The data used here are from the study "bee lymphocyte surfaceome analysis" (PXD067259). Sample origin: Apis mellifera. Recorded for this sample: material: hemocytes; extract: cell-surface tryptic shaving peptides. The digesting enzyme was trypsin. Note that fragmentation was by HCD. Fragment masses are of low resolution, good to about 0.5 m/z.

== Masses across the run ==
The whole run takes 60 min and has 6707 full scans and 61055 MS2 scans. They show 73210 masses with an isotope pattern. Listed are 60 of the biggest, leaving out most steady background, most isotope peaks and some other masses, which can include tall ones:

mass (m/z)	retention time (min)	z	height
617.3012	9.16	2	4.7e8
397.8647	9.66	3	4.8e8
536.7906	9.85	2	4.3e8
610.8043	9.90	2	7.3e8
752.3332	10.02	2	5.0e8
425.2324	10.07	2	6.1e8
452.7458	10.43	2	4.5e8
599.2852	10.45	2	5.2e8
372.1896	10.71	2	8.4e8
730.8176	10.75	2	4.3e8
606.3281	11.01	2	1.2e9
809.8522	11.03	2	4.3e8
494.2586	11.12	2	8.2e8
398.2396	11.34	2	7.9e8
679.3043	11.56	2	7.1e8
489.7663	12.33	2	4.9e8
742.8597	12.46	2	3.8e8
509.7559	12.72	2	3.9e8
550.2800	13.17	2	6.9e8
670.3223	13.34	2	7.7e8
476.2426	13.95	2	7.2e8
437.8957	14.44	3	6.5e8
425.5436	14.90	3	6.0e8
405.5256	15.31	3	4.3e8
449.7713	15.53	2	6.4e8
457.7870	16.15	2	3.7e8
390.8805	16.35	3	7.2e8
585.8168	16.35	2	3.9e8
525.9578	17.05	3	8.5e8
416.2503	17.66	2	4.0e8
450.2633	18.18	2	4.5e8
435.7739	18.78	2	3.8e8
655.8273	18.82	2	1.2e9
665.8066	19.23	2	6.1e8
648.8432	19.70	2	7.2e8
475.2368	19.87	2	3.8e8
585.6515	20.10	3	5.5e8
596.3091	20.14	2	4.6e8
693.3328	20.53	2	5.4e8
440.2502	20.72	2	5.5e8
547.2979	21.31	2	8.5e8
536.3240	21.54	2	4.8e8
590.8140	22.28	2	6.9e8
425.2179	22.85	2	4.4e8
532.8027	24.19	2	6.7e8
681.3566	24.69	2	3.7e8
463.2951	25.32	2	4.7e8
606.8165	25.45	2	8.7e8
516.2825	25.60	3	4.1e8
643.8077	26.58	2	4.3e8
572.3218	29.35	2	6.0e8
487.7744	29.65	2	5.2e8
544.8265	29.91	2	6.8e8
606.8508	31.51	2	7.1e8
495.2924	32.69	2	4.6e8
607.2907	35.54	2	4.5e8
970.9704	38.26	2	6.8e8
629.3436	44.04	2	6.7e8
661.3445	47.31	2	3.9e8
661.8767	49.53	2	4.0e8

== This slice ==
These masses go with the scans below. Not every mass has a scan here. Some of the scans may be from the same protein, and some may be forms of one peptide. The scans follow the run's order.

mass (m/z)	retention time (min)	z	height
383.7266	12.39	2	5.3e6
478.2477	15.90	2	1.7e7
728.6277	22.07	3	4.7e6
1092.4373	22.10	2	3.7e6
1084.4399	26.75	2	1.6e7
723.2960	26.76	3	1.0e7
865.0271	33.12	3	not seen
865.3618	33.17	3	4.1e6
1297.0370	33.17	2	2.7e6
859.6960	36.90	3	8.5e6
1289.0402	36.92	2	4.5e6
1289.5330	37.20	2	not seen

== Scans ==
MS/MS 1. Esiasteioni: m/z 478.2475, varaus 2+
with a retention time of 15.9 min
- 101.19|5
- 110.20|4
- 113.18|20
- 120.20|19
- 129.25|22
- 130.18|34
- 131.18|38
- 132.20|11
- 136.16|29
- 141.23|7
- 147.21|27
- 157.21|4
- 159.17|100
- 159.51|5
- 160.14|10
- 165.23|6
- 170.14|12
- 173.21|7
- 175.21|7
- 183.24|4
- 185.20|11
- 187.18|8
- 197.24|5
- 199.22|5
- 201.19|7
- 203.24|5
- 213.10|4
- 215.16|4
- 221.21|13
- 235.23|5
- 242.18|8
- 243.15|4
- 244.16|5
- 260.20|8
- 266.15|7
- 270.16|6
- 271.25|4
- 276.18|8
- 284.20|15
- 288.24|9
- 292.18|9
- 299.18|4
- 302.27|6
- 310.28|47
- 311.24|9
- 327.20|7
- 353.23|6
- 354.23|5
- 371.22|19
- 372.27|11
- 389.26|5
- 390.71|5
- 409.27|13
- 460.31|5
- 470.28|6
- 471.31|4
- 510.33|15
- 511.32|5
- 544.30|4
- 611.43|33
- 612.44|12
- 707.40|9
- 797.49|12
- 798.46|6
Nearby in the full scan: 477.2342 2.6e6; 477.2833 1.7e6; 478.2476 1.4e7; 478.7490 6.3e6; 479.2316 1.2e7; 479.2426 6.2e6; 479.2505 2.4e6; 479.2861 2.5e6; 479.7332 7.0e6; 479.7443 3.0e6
Suggested sequence: GTWTTVYK
Reliability: 0.99
Assigned peaks:
  129.25 y(1)-18
  130.18 y(1)-17
  131.18 a(2)
  136.16 imm(Y)
  141.23 b(2)-18
  147.21 y(1)
  292.18 y(2)-18
  310.28 y(2)
  327.20 b(3)-18
  409.27 y(3)
  510.33 y(4)
  511.32 y(4) iso1
  611.43 y(5)
  612.44 y(5) iso1
  797.49 y(6)
  798.46 y(6) iso1

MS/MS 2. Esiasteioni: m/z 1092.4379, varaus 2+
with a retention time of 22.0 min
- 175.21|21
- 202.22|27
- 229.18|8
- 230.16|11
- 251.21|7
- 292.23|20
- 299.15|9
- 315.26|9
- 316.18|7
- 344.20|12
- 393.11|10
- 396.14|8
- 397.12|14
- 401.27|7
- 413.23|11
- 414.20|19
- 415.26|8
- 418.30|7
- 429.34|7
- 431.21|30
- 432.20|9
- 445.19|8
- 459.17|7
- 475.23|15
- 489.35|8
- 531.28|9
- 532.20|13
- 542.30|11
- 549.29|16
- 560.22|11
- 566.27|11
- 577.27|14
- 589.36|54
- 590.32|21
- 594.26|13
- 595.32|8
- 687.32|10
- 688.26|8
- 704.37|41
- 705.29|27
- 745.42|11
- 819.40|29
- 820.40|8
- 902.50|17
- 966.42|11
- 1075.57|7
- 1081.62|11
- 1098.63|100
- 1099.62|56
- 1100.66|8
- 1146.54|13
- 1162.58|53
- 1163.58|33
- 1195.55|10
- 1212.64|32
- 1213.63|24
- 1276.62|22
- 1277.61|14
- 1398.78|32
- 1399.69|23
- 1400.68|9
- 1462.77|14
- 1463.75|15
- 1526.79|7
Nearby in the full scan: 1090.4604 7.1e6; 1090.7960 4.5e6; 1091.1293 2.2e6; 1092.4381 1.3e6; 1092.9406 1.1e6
Suggested sequence: SNNDYQWNPVM(ox)DDNGNER
Reliability: 0.99
Assigned peaks:
  175.21 y(1)
  202.22 b(2)
  299.15 b(3)-17
  316.18 b(3)
  401.27 y(3)-17
  413.23 b(4)-18
  414.20 b(4)-17
  418.30 y(3)
  431.21 b(4)
  432.20 b(4) iso1
  475.23 y(4)
  566.27 a(5)
  577.27 b(5)-17
  589.36 y(5)
  590.32 y(5) iso1
  594.26 b(5)
  687.32 y(6)-17
  704.37 y(6)
  819.40 y(7)
  820.40 y(7) iso1
  966.42 y(8)
  1162.58 y(10)
  1163.58 y(10) iso1
  1276.62 y(11)
  1277.61 y(11) iso1
  1462.77 y(12)

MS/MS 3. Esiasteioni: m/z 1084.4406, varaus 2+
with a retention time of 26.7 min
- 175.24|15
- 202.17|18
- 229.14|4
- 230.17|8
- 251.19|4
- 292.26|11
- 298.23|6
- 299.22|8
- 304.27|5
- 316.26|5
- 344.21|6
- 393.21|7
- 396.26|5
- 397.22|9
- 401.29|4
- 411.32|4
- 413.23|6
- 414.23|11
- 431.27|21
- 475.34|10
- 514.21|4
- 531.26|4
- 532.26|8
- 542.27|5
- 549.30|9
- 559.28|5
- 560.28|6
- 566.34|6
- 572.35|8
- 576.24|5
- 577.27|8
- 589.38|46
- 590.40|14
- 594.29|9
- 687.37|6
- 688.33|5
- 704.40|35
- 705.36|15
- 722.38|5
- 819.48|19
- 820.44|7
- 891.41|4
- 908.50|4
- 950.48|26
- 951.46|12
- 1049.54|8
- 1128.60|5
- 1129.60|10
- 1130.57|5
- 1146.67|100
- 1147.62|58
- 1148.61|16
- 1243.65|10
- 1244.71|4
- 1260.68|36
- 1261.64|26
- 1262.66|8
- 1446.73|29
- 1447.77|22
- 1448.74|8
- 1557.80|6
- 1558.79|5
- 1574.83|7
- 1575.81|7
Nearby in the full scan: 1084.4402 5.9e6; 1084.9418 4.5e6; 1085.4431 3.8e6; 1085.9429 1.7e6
Against scan 2, the neutral mass is about 15.99 Da lighter. Shared peaks include scan 2's b(3), b(4), b(5), y(1), y(4), y(5), y(6) and y(7). Shifted by that mass: that scan's y(8) to 950.48, y(10) to 1146.67, y(11) to 1260.68, y(12) to 1446.73.
Suggested sequence: SNNDYQWNPVMDDNGNER
Reliability: 0.99
Assigned peaks:
  175.24 y(1)
  202.17 b(2)
  298.23 b(3)-18
  299.22 b(3)-17
  304.27 y(2)
  316.26 b(3)
  401.29 y(3)-17
  413.23 b(4)-18
  414.23 b(4)-17
  431.27 b(4)
  475.34 y(4)
  566.34 a(5)
  572.35 y(5)-17
  576.24 b(5)-18
  577.27 b(5)-17
  589.38 y(5)
  590.40 y(5) iso1
  594.29 b(5)
  687.37 y(6)-17
  704.40 y(6)
  722.38 b(6)
  819.48 y(7)
  820.44 y(7) iso1
  891.41 b(7)-17
  908.50 b(7)
  950.48 y(8)
  951.46 y(8) iso1
  1049.54 y(9)
  1128.60 y(10)-18
  1129.60 y(10)-17
  1130.57 y(10)-17 iso1
  1146.67 y(10)
  1147.62 y(10) iso1
  1243.65 y(11)-17
  1244.71 y(11)-17 iso1
  1260.68 y(11)
  1261.64 y(11) iso1
  1446.73 y(12)
  1447.77 y(12) iso1
  1557.80 y(13)-17
  1558.79 y(13)-17 iso1
  1574.83 y(13)
  1575.81 y(13) iso1

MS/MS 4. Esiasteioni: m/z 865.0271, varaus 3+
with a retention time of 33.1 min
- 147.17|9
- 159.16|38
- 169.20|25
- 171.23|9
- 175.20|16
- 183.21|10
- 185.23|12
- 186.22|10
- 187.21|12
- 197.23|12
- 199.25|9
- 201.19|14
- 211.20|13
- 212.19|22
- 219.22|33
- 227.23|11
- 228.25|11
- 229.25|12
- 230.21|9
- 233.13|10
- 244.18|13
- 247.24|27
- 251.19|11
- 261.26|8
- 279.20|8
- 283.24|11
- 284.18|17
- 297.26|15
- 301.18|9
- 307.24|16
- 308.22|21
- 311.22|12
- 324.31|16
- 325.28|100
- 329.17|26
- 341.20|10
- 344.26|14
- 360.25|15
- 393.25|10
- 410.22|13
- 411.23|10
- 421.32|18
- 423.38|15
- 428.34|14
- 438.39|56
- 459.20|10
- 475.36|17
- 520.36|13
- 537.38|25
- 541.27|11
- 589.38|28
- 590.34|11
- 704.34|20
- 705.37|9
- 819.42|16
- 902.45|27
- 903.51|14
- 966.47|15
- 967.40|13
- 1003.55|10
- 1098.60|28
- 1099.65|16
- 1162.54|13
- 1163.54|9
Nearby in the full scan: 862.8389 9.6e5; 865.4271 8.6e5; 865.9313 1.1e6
Against scan 2, this peptide measures about 409.20 Da heavier. The peaks in common include that scan's y(1), y(4), y(5), y(6), y(7), y(8) and y(10).
Suggested sequence: VFYSNNDYQWNPVM(ox)DDNGNER
Reliability: 0.99
Assigned peaks:
  159.16 imm(W)
  175.20 y(1)
  219.22 a(2)
  229.25 b(2)-18
  247.24 b(2)
  410.22 b(3) or y(7)^2+
  475.36 y(4)
  589.38 y(5)
  590.34 y(5) iso1
  704.34 y(6)
  705.37 y(6) iso1
  819.42 y(7)
  966.47 y(8)
  1162.54 y(10)
  1163.54 y(10) iso1

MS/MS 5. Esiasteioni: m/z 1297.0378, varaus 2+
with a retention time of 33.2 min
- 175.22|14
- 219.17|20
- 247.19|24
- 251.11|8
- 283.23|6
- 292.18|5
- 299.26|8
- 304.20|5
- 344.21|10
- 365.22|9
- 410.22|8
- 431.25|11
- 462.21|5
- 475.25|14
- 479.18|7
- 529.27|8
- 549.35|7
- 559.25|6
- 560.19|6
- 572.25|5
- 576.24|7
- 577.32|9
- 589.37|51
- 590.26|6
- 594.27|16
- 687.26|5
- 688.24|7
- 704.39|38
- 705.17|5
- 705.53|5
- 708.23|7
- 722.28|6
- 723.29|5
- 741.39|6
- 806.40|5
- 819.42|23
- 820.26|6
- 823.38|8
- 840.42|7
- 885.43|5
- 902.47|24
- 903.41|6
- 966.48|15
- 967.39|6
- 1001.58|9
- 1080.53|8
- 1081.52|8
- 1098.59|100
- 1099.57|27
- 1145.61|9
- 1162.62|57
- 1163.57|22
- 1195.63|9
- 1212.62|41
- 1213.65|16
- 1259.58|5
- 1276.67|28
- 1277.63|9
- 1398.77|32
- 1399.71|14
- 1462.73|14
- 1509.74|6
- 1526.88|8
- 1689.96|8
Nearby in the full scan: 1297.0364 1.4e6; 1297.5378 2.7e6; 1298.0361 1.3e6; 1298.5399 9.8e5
Same neutral mass as scan 4, at another charge and at about the same time. Recurring here: scan 4's b(2), y(1), y(4), y(5), y(6), y(7), y(8) and y(10).
Suggested sequence: VFYSNNDYQWNPVM(ox)DDNGNER
Reliability: 0.99
Assigned peaks:
  175.22 y(1)
  219.17 a(2)
  247.19 b(2)
  304.20 y(2)
  410.22 b(3)
  475.25 y(4)
  479.18 b(4)-18
  572.25 y(5)-17
  589.37 y(5)
  590.26 y(5) iso1
  594.27 b(5)-17
  687.26 y(6)-17
  704.39 y(6)
  819.42 y(7)
  820.26 y(7) iso1
  823.38 b(7)-17
  840.42 b(7)
  966.48 y(8)
  967.39 y(8) iso1
  1145.61 y(10)-17
  1162.62 y(10)
  1163.57 y(10) iso1
  1259.58 y(11)-17
  1276.67 y(11)
  1277.63 y(11) iso1
  1462.73 y(12)

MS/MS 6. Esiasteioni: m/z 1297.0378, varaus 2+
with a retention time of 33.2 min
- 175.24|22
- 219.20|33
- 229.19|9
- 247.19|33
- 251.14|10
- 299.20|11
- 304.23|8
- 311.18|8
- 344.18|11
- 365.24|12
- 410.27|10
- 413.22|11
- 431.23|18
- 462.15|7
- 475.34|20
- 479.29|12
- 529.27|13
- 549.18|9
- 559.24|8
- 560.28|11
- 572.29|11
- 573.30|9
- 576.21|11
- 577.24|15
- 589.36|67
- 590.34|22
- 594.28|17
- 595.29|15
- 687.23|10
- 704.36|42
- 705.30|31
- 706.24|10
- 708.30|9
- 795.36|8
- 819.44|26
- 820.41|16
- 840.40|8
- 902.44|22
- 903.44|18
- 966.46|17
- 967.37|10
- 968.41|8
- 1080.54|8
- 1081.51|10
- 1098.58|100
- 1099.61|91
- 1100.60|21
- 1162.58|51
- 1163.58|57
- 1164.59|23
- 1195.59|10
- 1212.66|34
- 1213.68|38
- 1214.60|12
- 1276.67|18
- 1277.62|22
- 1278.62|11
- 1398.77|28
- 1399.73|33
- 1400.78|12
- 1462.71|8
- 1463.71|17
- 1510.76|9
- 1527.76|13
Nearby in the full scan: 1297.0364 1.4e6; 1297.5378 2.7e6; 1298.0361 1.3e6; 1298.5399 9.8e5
Same precursor as scan 5 and at about the same time. The peaks in common include that scan's y(4), y(5), y(6), y(7), y(8), y(10), y(11) and y(12).
Suggested sequence: VFYSNNDYQWNPVM(ox)DDNGNER
Reliability: 0.99
Assigned peaks:
  175.24 y(1)
  219.20 a(2)
  229.19 b(2)-18
  247.19 b(2)
  304.23 y(2)
  410.27 b(3)
  475.34 y(4)
  479.29 b(4)-18
  572.29 y(5)-17
  589.36 y(5)
  590.34 y(5) iso1
  594.28 b(5)-17
  704.36 y(6)
  708.30 b(6)-17
  819.44 y(7)
  820.41 y(7) iso1
  840.40 b(7)
  966.46 y(8)
  967.37 y(8) iso1
  1162.58 y(10)
  1276.67 y(11)
  1462.71 y(12)
  1510.76 b(12)-18

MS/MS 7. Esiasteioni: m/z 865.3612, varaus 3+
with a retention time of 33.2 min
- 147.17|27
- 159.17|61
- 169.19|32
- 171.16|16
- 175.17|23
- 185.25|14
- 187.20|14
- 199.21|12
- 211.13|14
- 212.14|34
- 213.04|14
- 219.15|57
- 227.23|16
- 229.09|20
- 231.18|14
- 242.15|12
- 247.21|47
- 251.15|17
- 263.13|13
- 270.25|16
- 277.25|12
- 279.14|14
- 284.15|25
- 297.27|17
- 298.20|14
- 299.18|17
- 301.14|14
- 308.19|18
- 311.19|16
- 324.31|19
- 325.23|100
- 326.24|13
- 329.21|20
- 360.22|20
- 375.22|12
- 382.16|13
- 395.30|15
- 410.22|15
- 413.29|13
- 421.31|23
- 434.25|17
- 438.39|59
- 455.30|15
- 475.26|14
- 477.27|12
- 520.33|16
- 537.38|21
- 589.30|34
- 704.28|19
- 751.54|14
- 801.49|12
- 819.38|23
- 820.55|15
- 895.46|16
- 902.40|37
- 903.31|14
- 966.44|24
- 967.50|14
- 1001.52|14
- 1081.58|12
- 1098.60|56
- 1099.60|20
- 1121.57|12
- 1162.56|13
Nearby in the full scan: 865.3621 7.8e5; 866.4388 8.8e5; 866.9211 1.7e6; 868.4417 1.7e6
Suggested sequence: VFYSNNDYQWNPVM(ox)DDNGNER with an M+1 precursor
Reliability: 0.90
Assigned peaks:
  159.17 imm(W)
  175.17 y(1)
  219.15 a(2)
  247.21 b(2)
  382.16 a(3)
  410.22 b(3)
  475.26 y(4)
  589.30 y(5)
  704.28 y(6)
  819.38 y(7)
  820.55 y(7) iso1
  966.44 y(8)
  967.50 y(8) iso1
  1162.56 y(10)

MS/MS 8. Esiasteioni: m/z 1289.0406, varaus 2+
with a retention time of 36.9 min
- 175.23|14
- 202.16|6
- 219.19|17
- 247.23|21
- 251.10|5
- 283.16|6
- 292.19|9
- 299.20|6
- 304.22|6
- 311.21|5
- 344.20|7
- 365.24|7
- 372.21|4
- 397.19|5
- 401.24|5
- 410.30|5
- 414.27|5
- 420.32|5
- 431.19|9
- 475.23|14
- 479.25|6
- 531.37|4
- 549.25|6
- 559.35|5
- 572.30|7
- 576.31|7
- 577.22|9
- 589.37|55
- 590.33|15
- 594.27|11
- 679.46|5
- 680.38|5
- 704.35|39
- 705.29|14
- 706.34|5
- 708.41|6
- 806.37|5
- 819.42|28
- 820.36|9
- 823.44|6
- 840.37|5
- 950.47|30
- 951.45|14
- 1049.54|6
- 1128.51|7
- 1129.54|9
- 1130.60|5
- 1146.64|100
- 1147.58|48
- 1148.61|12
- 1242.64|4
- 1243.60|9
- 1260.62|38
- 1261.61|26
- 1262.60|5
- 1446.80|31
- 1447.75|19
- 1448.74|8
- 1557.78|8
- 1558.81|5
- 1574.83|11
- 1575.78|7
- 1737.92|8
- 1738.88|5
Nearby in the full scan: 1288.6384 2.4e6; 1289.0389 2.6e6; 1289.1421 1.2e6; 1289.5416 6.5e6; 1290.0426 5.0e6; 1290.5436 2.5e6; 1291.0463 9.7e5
Against scan 4, the neutral mass is about 15.99 Da lighter. The peaks in common include that scan's b(2), y(1), y(4), y(5), y(6) and y(7). Moved by the same mass: scan 4's y(8) to 950.47, y(10) to 1146.64.
Suggested sequence: VFYSNNDYQWNPVMDDNGNER
Reliability: 0.99
Assigned peaks:
  175.23 y(1)
  219.19 a(2)
  247.23 b(2)
  304.22 y(2)
  401.24 y(3)-17
  410.30 b(3)
  475.23 y(4)
  479.25 b(4)-18
  572.30 y(5)-17
  589.37 y(5)
  590.33 y(5) iso1
  594.27 b(5)-17
  704.35 y(6)
  705.29 y(6) iso1
  708.41 b(6)-17
  819.42 y(7)
  820.36 y(7) iso1
  823.44 b(7)-17
  840.37 b(7)
  950.47 y(8)
  951.45 y(8) iso1
  1049.54 y(9)
  1128.51 y(10)-18
  1129.54 y(10)-17
  1130.60 y(10)-17 iso1
  1146.64 y(10)
  1147.58 y(10) iso1
  1242.64 y(11)-18
  1243.60 y(11)-17
  1260.62 y(11)
  1261.61 y(11) iso1
  1446.80 y(12)
  1447.75 y(12) iso1
  1557.78 y(13)-17
  1558.81 y(13)-17 iso1
  1574.83 y(13)
  1575.78 y(13) iso1
  1737.92 y(14)
  1738.88 y(14) iso1

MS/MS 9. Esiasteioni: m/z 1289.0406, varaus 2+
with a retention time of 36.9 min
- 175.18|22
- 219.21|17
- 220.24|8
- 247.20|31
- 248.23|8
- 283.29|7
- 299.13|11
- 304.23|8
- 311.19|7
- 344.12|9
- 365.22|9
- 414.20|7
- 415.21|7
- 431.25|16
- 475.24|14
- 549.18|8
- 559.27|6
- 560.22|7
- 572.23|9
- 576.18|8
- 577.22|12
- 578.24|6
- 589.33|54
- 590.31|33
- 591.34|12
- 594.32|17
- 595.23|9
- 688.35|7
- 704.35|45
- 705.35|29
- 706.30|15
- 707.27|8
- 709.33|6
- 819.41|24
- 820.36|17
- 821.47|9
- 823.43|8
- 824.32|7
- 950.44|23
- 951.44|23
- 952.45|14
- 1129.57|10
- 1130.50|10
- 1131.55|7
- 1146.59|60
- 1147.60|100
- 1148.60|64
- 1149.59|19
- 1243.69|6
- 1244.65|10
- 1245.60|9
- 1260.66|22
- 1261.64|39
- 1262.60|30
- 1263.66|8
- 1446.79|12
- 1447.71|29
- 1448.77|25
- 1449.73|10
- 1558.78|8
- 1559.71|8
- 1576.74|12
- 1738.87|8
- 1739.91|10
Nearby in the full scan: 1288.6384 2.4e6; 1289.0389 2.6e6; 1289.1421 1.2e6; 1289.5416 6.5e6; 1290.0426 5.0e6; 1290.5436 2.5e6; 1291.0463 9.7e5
The same precursor as scan 8 and at about the same time. Recurring here: scan 8's y(4), y(5), y(6), y(7), y(8), y(10), y(11) and y(12).
Suggested sequence: VFYSNNDYQWNPVMDDNGNER
Reliability: 0.99
Assigned peaks:
  175.18 y(1)
  219.21 a(2)
  247.20 b(2)
  304.23 y(2)
  475.24 y(4)
  572.23 y(5)-17
  589.33 y(5)
  594.32 b(5)-17
  704.35 y(6)
  819.41 y(7)
  823.43 b(7)-17
  950.44 y(8)
  1129.57 y(10)-17
  1131.55 b(9)
  1146.59 y(10)
  1243.69 y(11)-17
  1260.66 y(11)
  1446.79 y(12)

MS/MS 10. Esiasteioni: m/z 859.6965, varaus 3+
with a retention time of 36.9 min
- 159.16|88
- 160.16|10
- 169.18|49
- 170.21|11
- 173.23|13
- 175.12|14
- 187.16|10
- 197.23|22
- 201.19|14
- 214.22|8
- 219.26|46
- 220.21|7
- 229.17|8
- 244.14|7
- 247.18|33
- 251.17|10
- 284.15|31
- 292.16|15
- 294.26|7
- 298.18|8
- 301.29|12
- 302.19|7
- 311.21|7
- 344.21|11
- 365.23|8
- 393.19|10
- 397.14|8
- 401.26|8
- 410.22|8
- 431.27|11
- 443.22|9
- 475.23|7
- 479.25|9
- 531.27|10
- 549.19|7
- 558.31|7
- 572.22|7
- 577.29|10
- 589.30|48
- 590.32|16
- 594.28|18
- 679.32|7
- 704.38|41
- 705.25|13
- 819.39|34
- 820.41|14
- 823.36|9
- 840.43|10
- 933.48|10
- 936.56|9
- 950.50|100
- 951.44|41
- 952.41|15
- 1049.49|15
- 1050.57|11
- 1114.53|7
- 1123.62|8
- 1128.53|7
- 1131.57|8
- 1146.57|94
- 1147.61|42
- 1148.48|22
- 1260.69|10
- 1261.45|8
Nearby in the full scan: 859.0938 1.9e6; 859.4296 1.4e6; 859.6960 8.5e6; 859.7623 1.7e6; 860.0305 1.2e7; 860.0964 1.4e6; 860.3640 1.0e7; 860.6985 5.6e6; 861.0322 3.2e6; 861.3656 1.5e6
The same neutral mass as scan 8, at another charge and at about the same time. The peaks in common include scan 8's y(4), y(5), y(6), y(7), y(8), y(9), y(10) and y(11).
Suggested sequence: VFYSNNDYQWNPVMDDNGNER
Reliability: 0.99
Assigned peaks:
  159.16 imm(W)
  175.12 y(1)
  219.26 a(2)
  229.17 b(2)-18
  247.18 b(2)
  401.26 y(3)-17
  410.22 b(3)
  475.23 y(4)
  479.25 b(4)-18
  572.22 y(5)-17
  589.30 y(5)
  590.32 y(5) iso1
  594.28 b(5)-17
  704.38 y(6)
  705.25 y(6) iso1
  819.39 y(7)
  820.41 y(7) iso1
  823.36 b(7)-17
  840.43 b(7)
  933.48 y(8)-17
  950.50 y(8)
  951.44 y(8) iso1
  1049.49 y(9)
  1050.57 y(9) iso1
  1114.53 b(9)-17
  1131.57 b(9)
  1146.57 y(10)
  1147.61 y(10) iso1
  1260.69 y(11)

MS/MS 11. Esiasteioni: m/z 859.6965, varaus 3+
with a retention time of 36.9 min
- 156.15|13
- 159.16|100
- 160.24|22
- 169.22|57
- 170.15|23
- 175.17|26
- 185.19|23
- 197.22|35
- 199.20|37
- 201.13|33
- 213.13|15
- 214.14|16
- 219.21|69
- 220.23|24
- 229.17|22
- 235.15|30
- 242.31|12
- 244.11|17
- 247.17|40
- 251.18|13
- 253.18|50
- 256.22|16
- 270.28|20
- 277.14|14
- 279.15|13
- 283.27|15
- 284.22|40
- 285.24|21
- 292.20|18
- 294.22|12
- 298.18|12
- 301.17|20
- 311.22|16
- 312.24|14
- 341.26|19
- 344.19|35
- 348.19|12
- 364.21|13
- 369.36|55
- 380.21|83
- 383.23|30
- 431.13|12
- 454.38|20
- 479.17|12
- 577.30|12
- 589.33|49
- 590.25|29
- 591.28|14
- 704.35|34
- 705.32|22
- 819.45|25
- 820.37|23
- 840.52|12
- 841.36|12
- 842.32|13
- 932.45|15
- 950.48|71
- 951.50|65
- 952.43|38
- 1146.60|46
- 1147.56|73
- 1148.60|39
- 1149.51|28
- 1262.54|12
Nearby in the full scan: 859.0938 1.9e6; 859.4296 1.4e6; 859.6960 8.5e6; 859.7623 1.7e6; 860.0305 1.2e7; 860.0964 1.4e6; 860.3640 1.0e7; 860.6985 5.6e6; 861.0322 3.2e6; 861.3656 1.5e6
Same precursor as scan 10 and at about the same time. Shared peaks include scan 10's b(2), b(7), y(1), y(5), y(6), y(7), y(8) and y(10).
Suggested sequence: VFYSNNDYQWNPVMDDNGNER
Reliability: 0.90
Assigned peaks:
  159.16 imm(W)
  175.17 y(1)
  219.21 a(2)
  229.17 b(2)-18
  247.17 b(2)
  589.33 y(5)
  704.35 y(6)
  819.45 y(7)
  840.52 b(7)
  932.45 y(8)-18
  950.48 y(8)
  1146.60 y(10)

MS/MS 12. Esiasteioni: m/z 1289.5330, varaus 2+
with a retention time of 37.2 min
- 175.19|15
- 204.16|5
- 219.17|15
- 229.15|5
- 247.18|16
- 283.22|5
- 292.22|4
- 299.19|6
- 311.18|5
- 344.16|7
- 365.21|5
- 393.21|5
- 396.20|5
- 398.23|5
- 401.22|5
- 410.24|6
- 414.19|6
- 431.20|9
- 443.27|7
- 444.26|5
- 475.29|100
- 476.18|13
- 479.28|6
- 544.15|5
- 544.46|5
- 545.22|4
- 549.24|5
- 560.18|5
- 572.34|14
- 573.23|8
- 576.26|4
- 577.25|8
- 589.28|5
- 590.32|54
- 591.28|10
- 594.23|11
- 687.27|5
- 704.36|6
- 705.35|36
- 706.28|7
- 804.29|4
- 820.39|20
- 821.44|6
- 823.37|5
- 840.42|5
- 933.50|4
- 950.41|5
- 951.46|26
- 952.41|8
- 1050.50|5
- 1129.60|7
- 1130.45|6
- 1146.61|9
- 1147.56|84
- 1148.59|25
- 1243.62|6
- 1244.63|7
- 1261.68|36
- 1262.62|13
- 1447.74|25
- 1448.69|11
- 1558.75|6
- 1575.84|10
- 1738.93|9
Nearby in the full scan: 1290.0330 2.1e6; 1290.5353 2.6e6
Relative to scan 10, the neutral mass is about 0.98 Da heavier. The peaks in common include that scan's b(2), b(3), b(7), y(1) and y(4).
Suggested sequence: VFYSNNDYQWNPVMDDN(deam)GNER
Reliability: 0.90
Assigned peaks:
  175.19 y(1)
  219.17 a(2)
  229.15 b(2)-18
  247.18 b(2)
  401.22 y(3)-17
  410.24 b(3)
  475.29 y(4)
  476.18 y(4) iso1
  479.28 b(4)-18
  572.34 y(5)-18
  590.32 y(5)
  591.28 y(5) iso1
  594.23 b(5)-17
  687.27 y(6)-18
  705.35 y(6)
  706.28 y(6) iso1
  820.39 y(7)
  821.44 y(7) iso1
  823.37 b(7)-17
  840.42 b(7)
  933.50 y(8)-18
  951.46 y(8)
  952.41 y(8) iso1
  1050.50 y(9)
  1129.60 y(10)-18
  1147.56 y(10)
  1148.59 y(10) iso1
  1243.62 y(11)-18
  1244.63 y(11)-17
  1261.68 y(11)
  1262.62 y(11) iso1
  1447.74 y(12)
  1448.69 y(12) iso1
  1558.75 y(13)-17
  1575.84 y(13)
  1738.93 y(14)

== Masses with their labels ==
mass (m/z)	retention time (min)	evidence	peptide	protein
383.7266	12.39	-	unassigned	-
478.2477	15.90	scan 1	GTWTTVYK	Hemocytin isoform X1 (A0A7M7GRN2)
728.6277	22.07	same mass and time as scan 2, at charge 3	SNNDYQWNPVM(ox)DDNGNER	Hemocytin isoform X1 (A0A7M7GRN2)
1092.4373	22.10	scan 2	SNNDYQWNPVM(ox)DDNGNER	Hemocytin isoform X1 (A0A7M7GRN2)
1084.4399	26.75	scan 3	SNNDYQWNPVMDDNGNER	Hemocytin isoform X1 (A0A7M7GRN2)
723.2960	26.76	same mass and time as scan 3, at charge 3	SNNDYQWNPVMDDNGNER	Hemocytin isoform X1 (A0A7M7GRN2)
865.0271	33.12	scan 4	VFYSNNDYQWNPVM(ox)DDNGNER	Hemocytin isoform X1 (A0A7M7GRN2)
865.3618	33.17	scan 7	VFYSNNDYQWNPVM(ox)DDNGNER with an M+1 precursor	Hemocytin isoform X1 (A0A7M7GRN2)
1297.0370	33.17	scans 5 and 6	VFYSNNDYQWNPVM(ox)DDNGNER	Hemocytin isoform X1 (A0A7M7GRN2)
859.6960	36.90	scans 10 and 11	VFYSNNDYQWNPVMDDNGNER	Hemocytin isoform X1 (A0A7M7GRN2)
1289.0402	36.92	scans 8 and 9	VFYSNNDYQWNPVMDDNGNER	Hemocytin isoform X1 (A0A7M7GRN2)
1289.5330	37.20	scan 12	VFYSNNDYQWNPVMDDN(deam)GNER	Hemocytin isoform X1 (A0A7M7GRN2)

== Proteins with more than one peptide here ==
- Scans 1, 2, 3, 4, 5, 6, 7, 8, 9, 10, 11 and 12: 3 peptides of Hemocytin isoform X1 (LOC411597, A0A7M7GRN2). These scans cover residues 2229-2257 of its 3923 residues.